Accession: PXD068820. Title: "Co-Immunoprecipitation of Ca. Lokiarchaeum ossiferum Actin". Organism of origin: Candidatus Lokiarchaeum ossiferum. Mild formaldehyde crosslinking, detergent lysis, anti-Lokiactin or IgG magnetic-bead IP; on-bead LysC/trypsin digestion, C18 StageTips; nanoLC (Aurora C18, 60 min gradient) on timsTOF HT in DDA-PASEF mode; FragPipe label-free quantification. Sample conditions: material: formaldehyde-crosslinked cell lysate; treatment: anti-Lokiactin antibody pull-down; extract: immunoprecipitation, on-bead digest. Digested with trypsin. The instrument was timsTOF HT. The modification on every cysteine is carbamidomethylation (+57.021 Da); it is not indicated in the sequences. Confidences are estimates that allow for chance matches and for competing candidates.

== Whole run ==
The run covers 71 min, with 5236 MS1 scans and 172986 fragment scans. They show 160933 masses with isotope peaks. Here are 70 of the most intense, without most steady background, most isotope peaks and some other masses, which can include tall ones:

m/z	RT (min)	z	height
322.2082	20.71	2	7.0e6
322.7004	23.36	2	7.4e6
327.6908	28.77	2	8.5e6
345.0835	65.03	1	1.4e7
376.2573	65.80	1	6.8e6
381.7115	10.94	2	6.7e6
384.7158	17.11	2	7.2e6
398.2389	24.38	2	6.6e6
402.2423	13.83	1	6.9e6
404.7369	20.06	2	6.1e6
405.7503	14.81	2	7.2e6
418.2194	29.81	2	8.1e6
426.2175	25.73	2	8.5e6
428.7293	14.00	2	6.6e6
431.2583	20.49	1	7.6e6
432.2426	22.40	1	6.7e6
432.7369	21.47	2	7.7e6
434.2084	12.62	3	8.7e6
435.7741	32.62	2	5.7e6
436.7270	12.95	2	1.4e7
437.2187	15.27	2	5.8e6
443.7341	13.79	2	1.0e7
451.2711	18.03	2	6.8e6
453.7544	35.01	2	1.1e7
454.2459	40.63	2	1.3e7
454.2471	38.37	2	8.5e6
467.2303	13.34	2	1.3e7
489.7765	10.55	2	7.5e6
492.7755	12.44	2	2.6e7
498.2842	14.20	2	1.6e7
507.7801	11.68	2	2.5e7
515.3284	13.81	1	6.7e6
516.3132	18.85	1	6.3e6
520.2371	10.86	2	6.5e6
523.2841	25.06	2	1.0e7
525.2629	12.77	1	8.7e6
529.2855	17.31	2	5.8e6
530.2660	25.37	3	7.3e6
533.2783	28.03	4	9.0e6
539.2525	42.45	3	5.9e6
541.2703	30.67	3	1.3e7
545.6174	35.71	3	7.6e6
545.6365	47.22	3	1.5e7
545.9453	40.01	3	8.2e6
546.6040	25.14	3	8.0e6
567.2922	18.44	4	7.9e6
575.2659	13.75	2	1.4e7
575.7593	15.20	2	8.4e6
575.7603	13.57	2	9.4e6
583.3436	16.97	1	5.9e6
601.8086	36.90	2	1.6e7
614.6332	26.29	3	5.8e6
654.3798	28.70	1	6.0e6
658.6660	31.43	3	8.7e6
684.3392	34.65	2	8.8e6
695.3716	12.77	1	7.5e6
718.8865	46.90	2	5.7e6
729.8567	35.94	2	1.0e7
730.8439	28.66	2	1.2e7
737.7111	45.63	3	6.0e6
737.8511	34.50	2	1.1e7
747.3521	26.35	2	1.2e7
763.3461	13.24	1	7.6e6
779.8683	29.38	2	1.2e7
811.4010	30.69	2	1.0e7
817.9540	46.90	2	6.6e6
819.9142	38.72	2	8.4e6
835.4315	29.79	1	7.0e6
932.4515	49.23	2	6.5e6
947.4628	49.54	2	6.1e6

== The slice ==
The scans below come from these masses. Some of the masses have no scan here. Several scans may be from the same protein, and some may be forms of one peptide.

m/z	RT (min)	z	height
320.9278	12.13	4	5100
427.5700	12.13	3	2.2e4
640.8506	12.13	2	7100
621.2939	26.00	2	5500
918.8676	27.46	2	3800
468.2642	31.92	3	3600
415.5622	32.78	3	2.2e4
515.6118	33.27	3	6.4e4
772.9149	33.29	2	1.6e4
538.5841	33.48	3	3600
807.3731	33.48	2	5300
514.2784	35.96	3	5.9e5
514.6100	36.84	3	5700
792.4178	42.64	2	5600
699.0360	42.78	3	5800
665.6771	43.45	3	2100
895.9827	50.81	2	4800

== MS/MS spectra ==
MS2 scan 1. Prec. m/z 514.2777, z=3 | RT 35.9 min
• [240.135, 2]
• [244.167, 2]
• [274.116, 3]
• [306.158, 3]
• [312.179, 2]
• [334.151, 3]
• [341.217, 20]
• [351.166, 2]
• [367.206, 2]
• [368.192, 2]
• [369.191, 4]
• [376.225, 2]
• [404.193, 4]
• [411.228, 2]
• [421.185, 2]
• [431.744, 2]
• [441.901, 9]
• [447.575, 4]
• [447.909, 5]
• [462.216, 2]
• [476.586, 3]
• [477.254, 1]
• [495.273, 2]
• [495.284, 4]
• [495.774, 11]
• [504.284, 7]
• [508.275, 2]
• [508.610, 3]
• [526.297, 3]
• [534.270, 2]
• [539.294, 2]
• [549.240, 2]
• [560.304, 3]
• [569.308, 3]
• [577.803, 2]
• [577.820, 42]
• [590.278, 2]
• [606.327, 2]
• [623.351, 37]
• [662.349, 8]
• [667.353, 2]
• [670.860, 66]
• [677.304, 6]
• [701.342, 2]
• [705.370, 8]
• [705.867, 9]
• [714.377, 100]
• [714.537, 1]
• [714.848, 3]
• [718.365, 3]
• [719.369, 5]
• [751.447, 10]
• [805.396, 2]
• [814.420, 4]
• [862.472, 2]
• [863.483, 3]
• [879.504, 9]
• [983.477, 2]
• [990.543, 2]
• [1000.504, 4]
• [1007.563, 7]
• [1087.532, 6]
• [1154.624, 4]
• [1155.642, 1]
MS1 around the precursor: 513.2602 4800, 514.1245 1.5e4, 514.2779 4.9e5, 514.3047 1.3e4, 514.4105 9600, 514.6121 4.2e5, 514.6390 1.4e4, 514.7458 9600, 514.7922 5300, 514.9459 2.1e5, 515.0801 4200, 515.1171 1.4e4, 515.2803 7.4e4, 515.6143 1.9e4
Ion assignments:
244.167,y2 +PK
341.217,y3 +P
526.297,y5 +GQ
623.351,y6 +P
312.179,y6(2+)
751.447,y7 +K
376.225,y7(2+)
879.504,y8 +Q
1007.563,y9 +Q
504.284,y9(2+)
1154.624,y10 +F
577.820,y10(2+)
670.860,y11(2+) +W
447.575,y11(3+)
714.377,y12(2+) +S
476.586,y12(3+)
534.270,b4
508.275,b8(2+)
606.327,y6-NH3
862.472,y8-NH3
431.744,y8-NH3(2+)
990.543,y9-NH3
495.774,y9-NH3(2+)
569.308,y10-NH3(2+)
662.349,y11-NH3(2+)
705.370,y12-H2O(2+)
705.867,y12-NH3(2+)
369.191,b3-H2O
508.610,precursor-NH3(3+)
404.193,FQQ internal
421.185,SWF internal
462.216,WFQ internal
447.909,y11(3+)+i
Sequence: LSWFQQKPGQPPK
Confidence: 0.99

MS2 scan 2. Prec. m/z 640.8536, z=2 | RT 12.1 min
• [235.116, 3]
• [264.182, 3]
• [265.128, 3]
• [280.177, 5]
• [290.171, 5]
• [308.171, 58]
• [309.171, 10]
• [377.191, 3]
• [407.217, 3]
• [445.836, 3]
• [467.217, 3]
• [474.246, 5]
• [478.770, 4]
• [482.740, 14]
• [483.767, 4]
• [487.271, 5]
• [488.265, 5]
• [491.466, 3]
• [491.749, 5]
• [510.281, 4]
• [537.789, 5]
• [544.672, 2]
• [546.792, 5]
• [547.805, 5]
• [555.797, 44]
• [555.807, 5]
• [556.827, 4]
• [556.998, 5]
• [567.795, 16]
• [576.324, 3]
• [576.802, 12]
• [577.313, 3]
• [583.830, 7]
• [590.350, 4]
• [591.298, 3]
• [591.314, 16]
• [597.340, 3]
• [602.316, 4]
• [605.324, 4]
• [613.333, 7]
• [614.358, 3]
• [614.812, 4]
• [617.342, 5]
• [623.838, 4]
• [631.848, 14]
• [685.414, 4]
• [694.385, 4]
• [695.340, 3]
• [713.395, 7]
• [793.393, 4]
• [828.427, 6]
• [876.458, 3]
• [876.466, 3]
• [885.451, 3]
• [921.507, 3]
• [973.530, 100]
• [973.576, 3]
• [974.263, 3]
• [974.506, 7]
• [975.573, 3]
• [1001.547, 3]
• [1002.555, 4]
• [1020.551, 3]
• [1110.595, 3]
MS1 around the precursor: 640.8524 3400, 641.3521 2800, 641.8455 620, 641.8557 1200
Ion assignments:
590.350,y5
876.466,y8 +ATN
973.530,y9 +P
487.271,y9(2+)
1110.595,y10 +H
555.797,y10(2+)
591.314,y11(2+) +A
308.171,b3 +VAH
577.313,b6 +PAT
510.281,b10(2+)
567.795,b11(2+) +D
546.792,y10-H2O(2+)
1001.547,b10-H2O
1002.555,b10-NH3
280.177,a3
631.848,precursor-H2O(2+)
377.191,AHPA internal
613.333,PATNTK internal
Sequence: VAHPATNTKVDK
Confidence: 0.99

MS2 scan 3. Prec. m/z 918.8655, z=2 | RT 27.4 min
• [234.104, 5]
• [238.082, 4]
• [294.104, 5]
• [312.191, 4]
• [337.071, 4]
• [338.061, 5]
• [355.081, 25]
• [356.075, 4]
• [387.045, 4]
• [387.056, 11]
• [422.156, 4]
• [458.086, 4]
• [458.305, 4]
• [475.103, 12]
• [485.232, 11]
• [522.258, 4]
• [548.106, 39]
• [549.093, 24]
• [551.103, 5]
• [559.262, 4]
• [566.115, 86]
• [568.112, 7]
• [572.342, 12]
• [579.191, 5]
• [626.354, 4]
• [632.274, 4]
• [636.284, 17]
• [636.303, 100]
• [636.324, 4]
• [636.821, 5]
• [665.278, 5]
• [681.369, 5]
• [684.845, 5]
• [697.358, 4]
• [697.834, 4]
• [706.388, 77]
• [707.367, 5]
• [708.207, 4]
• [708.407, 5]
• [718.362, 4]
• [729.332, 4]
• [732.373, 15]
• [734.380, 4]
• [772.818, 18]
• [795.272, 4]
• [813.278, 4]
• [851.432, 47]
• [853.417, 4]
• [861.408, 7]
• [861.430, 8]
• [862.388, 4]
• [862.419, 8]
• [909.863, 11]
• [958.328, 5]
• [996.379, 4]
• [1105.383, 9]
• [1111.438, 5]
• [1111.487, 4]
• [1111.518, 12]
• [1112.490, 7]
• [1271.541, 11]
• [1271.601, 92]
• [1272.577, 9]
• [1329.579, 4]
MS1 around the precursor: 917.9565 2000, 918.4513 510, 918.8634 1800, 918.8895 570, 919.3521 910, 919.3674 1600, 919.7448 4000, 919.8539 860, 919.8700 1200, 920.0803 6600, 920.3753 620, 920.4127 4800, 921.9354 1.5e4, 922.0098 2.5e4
Ion assignments:
458.305,y4
572.342,y6 +GG
732.373,y7 +C
861.408,y8 +E
1111.518,y10 +SY
1271.541,y11 +C
636.284,y11(2+)
772.818,y14(2+) +ESG
422.156,b3 +YEE
813.278,b7
1105.383,b9 +YE
795.272,b7-H2O
958.328,b8-H2O
909.863,precursor-H2O(2+)
862.419,y8+i
Sequence: YEESGCSYECGGPITK
Confidence: 0.99

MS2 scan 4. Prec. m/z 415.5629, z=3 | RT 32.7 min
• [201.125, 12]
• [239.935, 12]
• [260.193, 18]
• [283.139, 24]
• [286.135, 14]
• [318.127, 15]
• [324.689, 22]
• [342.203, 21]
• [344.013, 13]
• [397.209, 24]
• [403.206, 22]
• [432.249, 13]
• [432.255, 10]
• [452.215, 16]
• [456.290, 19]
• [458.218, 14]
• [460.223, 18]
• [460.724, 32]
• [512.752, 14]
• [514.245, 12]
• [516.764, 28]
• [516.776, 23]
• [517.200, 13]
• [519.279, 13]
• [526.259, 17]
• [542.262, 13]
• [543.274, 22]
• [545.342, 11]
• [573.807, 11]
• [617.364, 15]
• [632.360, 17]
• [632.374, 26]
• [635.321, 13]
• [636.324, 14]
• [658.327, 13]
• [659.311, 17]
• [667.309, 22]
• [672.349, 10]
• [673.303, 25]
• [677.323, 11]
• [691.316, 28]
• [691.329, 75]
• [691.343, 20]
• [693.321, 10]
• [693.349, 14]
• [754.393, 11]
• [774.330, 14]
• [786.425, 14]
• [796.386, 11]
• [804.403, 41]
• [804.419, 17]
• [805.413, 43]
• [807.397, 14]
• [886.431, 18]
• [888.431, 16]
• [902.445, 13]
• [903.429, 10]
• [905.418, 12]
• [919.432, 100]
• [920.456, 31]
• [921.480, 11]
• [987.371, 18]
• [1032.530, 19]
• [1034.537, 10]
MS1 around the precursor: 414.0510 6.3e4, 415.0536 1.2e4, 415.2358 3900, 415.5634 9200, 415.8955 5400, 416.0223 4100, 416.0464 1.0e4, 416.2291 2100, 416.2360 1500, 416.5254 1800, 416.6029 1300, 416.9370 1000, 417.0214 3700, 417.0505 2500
Ion assignments:
519.279,y4
691.329,y6 +GD
804.403,y7 +L
919.432,y8 +D
460.223,y8(2+)
1032.530,y9 +L
516.764,y9(2+)
342.203,ILD internal
Sequence: VILDLGDKEDK
Confidence: 0.98

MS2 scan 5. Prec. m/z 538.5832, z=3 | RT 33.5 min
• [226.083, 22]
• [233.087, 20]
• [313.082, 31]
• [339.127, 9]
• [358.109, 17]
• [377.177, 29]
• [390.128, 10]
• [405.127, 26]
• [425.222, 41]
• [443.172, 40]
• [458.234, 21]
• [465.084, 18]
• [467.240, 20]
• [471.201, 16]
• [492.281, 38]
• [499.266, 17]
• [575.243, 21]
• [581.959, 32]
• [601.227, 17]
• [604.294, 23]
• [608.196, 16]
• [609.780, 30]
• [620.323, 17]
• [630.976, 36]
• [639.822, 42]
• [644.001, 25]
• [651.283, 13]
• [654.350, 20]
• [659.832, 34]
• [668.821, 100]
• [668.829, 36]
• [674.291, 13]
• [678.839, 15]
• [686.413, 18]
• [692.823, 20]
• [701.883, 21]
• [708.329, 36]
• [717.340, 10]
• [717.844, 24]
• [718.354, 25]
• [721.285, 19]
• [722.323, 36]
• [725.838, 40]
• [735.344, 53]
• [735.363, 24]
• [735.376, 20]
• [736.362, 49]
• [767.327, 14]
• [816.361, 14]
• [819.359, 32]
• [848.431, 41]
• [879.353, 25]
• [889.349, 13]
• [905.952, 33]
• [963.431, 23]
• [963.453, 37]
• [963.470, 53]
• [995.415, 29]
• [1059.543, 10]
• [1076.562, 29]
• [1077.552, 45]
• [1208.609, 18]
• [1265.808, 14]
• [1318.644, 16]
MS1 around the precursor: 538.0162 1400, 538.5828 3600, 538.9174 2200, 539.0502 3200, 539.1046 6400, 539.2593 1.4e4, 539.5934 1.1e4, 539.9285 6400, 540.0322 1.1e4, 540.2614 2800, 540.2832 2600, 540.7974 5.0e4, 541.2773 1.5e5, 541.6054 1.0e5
Ion assignments:
620.323,y5
735.344,y6 +D
848.431,y7 +I
963.470,y8 +D
1076.562,y9 +L
604.294,y10(2+) +M
668.821,y11(2+) +E
725.838,y12(2+) +N
651.283,b5
717.340,y6-H2O
1318.644,y11-H2O
390.128,b3-NH3
Sequence: YNEMLDIDETDKK
Confidence: 0.99

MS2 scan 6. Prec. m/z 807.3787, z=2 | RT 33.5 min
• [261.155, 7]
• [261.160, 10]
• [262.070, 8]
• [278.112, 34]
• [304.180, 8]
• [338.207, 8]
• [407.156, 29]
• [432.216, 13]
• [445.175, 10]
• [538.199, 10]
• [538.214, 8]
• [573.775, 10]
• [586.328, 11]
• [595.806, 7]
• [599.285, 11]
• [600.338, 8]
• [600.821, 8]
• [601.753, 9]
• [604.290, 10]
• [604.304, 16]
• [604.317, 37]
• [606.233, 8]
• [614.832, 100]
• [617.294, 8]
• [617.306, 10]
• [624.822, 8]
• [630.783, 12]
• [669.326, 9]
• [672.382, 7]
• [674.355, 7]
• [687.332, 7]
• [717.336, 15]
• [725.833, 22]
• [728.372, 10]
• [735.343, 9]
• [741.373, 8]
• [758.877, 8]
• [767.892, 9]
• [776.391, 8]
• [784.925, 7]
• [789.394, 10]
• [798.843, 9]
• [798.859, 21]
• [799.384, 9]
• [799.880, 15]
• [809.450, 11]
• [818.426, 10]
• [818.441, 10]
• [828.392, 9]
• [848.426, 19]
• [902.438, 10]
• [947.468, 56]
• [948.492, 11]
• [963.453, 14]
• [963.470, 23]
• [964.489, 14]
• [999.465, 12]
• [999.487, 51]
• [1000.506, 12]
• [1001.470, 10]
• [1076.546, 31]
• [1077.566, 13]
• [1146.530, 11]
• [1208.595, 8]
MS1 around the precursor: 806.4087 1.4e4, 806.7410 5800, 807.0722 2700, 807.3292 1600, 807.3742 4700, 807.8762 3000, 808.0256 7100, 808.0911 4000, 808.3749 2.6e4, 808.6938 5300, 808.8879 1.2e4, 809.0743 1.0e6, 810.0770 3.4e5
Same neutral mass as scan 5, in a different charge state and at about the same time. The peaks in common include scan 5's y6, y7, y8, y9, y10(2+) and y12(2+).
Ion assignments:
735.343,y6
848.426,y7 +I
963.470,y8 +D
1076.546,y9 +L
604.304,y10(2+) +M
725.833,y12(2+) +NE
278.112,b2 +YN
407.156,b3 +E
538.199,b4 +M
717.336,y6-H2O
798.859,precursor-NH3(2+)
Sequence: YNEMLDIDETDKK
Confidence: 0.99

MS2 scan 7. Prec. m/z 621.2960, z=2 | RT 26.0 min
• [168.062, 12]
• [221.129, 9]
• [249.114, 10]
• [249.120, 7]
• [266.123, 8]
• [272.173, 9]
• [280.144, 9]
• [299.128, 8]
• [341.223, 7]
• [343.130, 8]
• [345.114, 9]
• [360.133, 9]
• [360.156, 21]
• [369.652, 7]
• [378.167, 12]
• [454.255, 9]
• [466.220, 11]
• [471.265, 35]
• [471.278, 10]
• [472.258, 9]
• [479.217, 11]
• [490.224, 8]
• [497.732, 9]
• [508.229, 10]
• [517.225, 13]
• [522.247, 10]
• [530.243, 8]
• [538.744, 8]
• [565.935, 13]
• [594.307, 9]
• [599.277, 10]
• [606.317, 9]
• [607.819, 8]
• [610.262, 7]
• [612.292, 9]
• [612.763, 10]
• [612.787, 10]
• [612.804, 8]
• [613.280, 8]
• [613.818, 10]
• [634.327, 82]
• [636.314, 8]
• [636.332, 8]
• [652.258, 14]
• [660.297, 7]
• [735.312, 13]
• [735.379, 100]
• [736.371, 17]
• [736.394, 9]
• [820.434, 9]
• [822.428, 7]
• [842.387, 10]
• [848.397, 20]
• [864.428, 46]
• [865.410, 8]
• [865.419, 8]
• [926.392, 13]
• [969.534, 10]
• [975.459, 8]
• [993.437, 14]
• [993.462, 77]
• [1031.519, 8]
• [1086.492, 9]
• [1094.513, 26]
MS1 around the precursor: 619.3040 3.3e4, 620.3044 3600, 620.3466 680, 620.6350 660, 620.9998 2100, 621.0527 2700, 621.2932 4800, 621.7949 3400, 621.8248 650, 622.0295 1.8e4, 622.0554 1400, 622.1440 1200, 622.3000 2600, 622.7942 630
Ion assignments:
272.173,y2 +PR
471.265,y4 +QA
634.327,y5 +Y
735.379,y6 +T
864.428,y7 +E
993.462,y8 +E
1094.513,y9 +T
249.120,b2 +FT
378.167,b3 +E
975.459,y8-H2O
360.156,b3-H2O
221.129,a2
612.292,precursor-H2O(2+)
612.787,precursor-NH3(2+)
Sequence: FTEETYQAPR
Confidence: 0.99

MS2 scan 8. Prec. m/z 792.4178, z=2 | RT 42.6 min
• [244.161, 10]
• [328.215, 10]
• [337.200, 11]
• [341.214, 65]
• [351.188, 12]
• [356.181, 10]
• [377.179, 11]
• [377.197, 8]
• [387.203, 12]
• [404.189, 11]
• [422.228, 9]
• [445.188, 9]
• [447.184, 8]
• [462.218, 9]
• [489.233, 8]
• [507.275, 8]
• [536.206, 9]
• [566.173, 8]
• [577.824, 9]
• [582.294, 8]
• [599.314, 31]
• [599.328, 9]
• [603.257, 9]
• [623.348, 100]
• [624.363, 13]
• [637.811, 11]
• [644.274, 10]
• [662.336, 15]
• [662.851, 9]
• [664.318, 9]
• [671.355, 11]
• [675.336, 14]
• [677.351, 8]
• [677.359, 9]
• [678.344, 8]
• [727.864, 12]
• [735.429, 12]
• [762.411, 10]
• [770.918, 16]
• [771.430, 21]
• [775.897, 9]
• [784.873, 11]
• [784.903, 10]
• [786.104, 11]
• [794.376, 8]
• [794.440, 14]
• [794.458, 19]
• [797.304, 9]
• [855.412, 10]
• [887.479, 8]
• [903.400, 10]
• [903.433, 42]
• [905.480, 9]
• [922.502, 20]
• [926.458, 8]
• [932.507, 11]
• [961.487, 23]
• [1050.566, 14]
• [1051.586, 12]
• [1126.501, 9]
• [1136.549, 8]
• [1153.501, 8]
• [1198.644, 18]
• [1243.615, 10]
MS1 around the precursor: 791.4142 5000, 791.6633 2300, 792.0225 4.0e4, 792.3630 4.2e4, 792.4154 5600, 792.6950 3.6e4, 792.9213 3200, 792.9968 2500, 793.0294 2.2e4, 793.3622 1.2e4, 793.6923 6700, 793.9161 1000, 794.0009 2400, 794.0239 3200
Compared with scan 1, the neutral mass is about 43.01 Da heavier. Recurring here: scan 1's y2, y3 and y6. Shifted by that mass, divided by the ion's charge: that scan's y7 to 794.458, y8 to 922.502, y9 to 1050.566, y10(2+) to 599.328.
Ion assignments:
244.161,y2 +PK
341.214,y3 +P
623.348,y6 +PGQ
794.458,y7 +K(carb)
922.502,y8 +Q
1050.566,y9 +Q
599.328,y10(2+) +F
387.203,b3 +LSW
662.336,b5 +FQ
961.487,b7 +QK(carb)
1243.615,b10 +PGQ
905.480,y8-NH3
404.189,FQQ internal
Sequence: LSWFQQK(carb)PGQPPK
Confidence: 0.90

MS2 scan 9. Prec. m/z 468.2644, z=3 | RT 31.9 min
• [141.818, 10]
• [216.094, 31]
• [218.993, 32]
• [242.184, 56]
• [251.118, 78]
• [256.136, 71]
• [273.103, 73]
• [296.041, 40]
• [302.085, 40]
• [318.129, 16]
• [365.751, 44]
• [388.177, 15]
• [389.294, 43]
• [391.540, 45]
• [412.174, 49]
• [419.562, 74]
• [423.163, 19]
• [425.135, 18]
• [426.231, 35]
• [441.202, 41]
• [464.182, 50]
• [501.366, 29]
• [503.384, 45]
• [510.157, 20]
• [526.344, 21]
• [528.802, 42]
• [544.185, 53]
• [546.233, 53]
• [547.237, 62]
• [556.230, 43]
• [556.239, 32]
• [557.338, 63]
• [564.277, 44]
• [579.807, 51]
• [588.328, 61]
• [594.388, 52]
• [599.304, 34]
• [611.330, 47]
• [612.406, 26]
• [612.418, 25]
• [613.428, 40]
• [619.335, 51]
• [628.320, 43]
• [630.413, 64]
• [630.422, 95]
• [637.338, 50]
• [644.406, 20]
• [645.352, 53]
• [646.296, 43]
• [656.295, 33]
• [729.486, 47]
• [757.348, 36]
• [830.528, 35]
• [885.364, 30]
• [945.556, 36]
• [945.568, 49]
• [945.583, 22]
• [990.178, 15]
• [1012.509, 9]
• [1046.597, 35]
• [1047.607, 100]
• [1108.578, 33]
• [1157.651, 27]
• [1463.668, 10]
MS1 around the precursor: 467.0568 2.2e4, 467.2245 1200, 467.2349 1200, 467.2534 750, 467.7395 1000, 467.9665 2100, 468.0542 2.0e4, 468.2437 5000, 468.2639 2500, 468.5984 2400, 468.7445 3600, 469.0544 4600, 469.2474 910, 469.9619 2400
Ion assignments:
501.366,y4
630.422,y5 +E
729.486,y6 +V
830.528,y7 +T
945.556,y8 +D
1046.597,y9 +T
588.328,y10(2+) +E
645.352,y11(2+) +N
612.406,y5-H2O
1157.651,y10-H2O
579.807,y10-NH3(2+)
441.202,b4-NH3
556.230,b5-NH3
656.295,b6-H2O
318.129,TDT internal
Sequence: LNETDTVEIIKK
Confidence: 0.99

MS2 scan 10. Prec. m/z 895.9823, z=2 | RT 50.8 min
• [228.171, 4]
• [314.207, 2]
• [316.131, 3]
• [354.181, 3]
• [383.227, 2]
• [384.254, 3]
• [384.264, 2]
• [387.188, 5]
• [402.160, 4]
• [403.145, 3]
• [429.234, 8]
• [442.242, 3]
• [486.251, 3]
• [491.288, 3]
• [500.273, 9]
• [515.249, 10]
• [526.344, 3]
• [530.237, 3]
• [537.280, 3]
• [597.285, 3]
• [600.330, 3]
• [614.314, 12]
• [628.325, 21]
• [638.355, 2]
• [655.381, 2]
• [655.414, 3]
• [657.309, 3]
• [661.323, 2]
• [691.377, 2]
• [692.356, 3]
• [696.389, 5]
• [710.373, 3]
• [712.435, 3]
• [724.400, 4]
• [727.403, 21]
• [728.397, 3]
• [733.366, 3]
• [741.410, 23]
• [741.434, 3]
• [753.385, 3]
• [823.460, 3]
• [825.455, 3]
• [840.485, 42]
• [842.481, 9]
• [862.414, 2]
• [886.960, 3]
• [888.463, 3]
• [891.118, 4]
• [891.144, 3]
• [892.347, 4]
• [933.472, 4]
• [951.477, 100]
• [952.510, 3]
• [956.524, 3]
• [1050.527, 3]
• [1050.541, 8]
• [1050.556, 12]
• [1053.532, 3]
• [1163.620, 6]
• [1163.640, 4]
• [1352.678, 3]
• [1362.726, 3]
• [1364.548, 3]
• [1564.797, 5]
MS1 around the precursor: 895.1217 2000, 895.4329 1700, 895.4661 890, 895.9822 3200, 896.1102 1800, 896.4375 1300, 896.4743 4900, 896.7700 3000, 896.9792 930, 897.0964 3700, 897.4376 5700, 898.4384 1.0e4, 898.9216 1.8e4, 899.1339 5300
Ion assignments:
491.288,y5
638.355,y6 +F
753.385,y7 +D
951.477,y9 +PT
1050.541,y10 +V
1163.640,y11 +L
1362.726,y13 +AQ
1564.797,y15 +SD
314.207,b3 +IIS
429.234,b4 +D
500.273,b5 +A
628.325,b6 +Q
741.410,b7 +L
840.485,b8 +V
933.472,y9-H2O
724.400,b7-NH3
823.460,b8-NH3
886.960,precursor-H2O(2+)
387.188,ISDA internal
402.160,SDAQ internal
Sequence: IISDAQLVPTDFGSSIK
Confidence: 0.99

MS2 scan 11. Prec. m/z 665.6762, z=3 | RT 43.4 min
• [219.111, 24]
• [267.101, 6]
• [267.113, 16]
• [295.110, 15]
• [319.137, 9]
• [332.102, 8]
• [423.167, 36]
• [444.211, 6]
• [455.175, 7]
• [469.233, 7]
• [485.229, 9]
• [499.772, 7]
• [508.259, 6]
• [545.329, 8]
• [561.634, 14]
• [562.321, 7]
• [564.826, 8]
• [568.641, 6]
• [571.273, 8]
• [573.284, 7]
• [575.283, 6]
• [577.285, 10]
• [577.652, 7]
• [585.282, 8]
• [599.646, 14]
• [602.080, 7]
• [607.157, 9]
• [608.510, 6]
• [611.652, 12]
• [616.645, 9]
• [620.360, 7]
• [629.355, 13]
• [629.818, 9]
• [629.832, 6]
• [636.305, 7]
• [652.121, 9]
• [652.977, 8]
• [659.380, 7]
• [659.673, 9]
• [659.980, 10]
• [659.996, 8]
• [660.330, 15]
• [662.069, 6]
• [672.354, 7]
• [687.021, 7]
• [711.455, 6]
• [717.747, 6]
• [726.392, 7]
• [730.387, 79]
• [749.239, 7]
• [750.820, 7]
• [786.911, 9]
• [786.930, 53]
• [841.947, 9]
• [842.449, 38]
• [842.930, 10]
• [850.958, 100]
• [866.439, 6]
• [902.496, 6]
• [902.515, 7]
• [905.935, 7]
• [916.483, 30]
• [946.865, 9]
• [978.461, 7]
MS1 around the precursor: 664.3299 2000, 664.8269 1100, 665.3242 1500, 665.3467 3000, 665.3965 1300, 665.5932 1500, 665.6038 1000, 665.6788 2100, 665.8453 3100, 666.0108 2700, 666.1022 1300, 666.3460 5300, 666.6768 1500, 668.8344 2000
Ion assignments:
545.329,y5
659.380,y6 +N
564.826,y10(2+)
629.355,y11(2+) +E
730.387,y13(2+) +SD
786.930,y14(2+) +I
850.958,y15(2+) +Q
916.483,y16(2+) +M
295.110,b2 +YM
423.167,b3 +Q
620.360,y11-H2O(2+)
841.947,y15-H2O(2+)
842.449,y15-NH3(2+)
267.113,a2
659.673,precursor-H2O(3+)
659.996,precursor-NH3(3+)
444.211,QISD internal
660.330,precursor-NH3(3+)+i
Sequence: YMQISDEVKIENVEVAK
Confidence: 0.99

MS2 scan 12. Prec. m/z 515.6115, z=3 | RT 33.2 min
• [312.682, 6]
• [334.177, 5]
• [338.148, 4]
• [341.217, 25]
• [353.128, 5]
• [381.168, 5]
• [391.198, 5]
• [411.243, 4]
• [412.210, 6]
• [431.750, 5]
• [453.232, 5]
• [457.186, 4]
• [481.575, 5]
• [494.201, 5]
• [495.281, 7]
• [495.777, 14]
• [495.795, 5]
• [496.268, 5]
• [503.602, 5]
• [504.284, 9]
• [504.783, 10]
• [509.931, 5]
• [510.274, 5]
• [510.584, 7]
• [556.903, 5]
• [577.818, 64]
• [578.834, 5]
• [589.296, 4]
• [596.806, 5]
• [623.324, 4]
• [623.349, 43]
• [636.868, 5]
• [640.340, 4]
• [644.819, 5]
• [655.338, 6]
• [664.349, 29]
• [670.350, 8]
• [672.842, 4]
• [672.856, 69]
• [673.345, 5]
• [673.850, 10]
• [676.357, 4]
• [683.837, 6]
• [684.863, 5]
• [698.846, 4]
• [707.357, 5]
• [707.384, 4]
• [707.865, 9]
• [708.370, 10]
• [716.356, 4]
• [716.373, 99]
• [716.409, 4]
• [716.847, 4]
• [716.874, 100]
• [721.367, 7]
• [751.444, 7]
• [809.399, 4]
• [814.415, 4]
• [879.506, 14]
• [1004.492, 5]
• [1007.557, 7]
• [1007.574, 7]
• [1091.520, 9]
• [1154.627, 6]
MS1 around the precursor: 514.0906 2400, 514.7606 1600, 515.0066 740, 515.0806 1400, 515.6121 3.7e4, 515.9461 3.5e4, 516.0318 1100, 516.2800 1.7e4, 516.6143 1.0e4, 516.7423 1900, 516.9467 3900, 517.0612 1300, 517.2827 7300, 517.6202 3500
Relative to scan 1, the neutral mass is about 4.00 Da heavier. The peaks in common include scan 1's y3, y6, y7, y8, y9, y9(2+), y10 and y10(2+). Moved by the same mass, divided by the ion's charge: that scan's b8(2+) to 510.274, y11(2+) to 672.856, y12(2+) to 716.373.
Ion assignments:
341.217,y3 +PPK
623.349,y6 +PGQ
751.444,y7 +K
879.506,y8 +Q
1007.557,y9 +Q
504.284,y9(2+)
1154.627,y10 +F
577.818,y10(2+)
672.856,y11(2+) +W(kyn)
716.373,y12(2+) +S
391.198,b3 +LSW(kyn)
510.274,b8(2+)
495.777,y9-NH3(2+)
664.349,y11-NH3(2+)
707.357,y12-H2O(2+)
707.865,y12-NH3(2+)
453.232,b7-NH3(2+)
509.931,precursor-NH3(3+)
338.148,W(kyn)F internal
504.783,y9(2+)+i
708.370,y12-NH3(2+)+i
716.874,y12(2+)+i
Sequence: LSW(kyn)FQQKPGQPPK
Confidence: 0.90

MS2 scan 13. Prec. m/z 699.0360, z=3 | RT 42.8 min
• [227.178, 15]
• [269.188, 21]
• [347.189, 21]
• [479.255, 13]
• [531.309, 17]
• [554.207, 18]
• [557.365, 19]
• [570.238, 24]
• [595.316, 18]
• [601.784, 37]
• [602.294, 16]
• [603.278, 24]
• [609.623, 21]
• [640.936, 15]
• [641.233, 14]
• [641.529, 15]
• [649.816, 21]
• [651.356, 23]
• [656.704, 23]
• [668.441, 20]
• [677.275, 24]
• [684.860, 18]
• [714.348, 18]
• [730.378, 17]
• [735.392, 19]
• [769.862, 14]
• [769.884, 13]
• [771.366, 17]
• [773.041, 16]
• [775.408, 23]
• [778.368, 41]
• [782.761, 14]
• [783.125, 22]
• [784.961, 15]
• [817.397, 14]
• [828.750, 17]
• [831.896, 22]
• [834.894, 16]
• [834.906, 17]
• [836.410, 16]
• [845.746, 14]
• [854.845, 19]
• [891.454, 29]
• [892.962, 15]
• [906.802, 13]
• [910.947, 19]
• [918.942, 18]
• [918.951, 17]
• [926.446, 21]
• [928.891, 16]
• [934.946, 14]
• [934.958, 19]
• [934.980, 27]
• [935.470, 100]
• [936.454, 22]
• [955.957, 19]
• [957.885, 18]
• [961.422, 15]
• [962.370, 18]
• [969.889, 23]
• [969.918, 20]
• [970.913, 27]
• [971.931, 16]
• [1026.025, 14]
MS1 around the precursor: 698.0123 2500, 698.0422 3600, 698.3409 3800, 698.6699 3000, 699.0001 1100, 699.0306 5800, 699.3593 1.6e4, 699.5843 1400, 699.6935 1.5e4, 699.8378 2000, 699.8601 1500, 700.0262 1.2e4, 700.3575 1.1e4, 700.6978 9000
Ion assignments:
347.189,y3 +AEK
531.309,y5 +AI
479.255,y9(2+)
649.816,y12(2+) +DPE
714.348,y13(2+) +E
778.368,y14(2+) +Q
834.906,y15(2+) +L
891.454,y16(2+) +I
934.958,y17(2+) +S
227.178,b2 +II
668.441,b6
769.862,y14-NH3(2+)
926.446,y17-NH3(2+)
730.378,b13-H2O(2+)
Sequence: IISILQEDPETTHSAIAEK
Confidence: 0.99

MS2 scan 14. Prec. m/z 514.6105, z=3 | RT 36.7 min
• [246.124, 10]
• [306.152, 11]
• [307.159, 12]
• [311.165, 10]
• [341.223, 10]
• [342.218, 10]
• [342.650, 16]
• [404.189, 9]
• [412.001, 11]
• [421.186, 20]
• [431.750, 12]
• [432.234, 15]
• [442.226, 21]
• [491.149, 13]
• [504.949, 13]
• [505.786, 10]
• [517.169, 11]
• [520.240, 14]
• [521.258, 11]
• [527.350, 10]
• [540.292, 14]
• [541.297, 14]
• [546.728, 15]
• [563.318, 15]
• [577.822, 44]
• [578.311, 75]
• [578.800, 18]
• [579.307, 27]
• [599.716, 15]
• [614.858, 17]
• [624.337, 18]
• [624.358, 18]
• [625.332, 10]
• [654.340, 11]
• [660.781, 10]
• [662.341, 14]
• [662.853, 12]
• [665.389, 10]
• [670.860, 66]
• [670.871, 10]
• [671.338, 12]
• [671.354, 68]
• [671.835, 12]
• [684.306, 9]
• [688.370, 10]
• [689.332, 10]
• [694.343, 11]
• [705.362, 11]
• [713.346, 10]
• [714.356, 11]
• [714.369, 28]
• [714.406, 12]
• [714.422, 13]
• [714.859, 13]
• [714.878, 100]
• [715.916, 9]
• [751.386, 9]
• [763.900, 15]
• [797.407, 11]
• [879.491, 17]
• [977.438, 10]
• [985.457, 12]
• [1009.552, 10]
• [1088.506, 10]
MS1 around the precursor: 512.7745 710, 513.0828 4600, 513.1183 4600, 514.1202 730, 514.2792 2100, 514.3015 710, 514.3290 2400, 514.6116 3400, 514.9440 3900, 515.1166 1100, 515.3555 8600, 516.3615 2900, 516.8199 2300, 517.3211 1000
Ion assignments:
341.223,y3 +PPK
624.337,y6 +PGQ(deam)
578.311,y10(2+)
671.354,y11(2+) +W
714.859,y12(2+) +S
662.341,b5
432.234,y8-NH3(2+)
Sequence: LSWFQQKPGQ(deam)PPK
Confidence: 0.30

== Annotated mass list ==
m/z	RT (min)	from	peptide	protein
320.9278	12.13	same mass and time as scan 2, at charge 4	VAHPATNTKVDK	-
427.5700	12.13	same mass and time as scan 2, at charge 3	VAHPATNTKVDK	-
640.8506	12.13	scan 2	VAHPATNTKVDK	-
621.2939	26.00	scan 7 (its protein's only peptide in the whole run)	FTEETYQAPR	U32 family peptidase (A0ABY6HPI1) (rests on one peptide)
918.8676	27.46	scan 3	YEESGCSYECGGPITK	HTH asnC-type domain-containing protein (A0ABY6HQK2)
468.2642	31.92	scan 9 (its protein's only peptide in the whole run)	LNETDTVEIIKK	GTP 3',8-cyclase (A0ABY6HSY7) (rests on one peptide)
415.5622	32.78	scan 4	VILDLGDKEDK	Ribonuclease PH (A0ABY6HS78)
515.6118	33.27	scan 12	LSW(kyn)FQQKPGQPPK	-
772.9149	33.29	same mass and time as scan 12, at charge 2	LSW(kyn)FQQKPGQPPK	-
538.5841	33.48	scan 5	YNEMLDIDETDKK	HTH asnC-type domain-containing protein (A0ABY6HQK2)
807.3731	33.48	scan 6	YNEMLDIDETDKK	HTH asnC-type domain-containing protein (A0ABY6HQK2)
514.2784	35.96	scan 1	LSWFQQKPGQPPK	-
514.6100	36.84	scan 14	LSWFQQKPGQ(deam)PPK (only a guess)	-
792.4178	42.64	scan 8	LSWFQQK(carb)PGQPPK	-
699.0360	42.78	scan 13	IISILQEDPETTHSAIAEK	HTH asnC-type domain-containing protein (A0ABY6HQK2)
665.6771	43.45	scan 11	YMQISDEVKIENVEVAK	Ribonuclease PH (A0ABY6HS78)
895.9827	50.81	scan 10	IISDAQLVPTDFGSSIK	Uncharacterized protein (A0ABY6HK56)

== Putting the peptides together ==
- Scans 3, 5, 6 and 13: 3 peptides of HTH asnC-type domain-containing protein (NEF87_001996, A0ABY6HQK2). These scans cover residues 3-34 and 157-172 of its 181 residues.
- Scans 4 and 11: 2 peptides of Ribonuclease PH (NEF87_002550, A0ABY6HS78). These scans cover residues 176-186 and 243-259 of its 322 residues.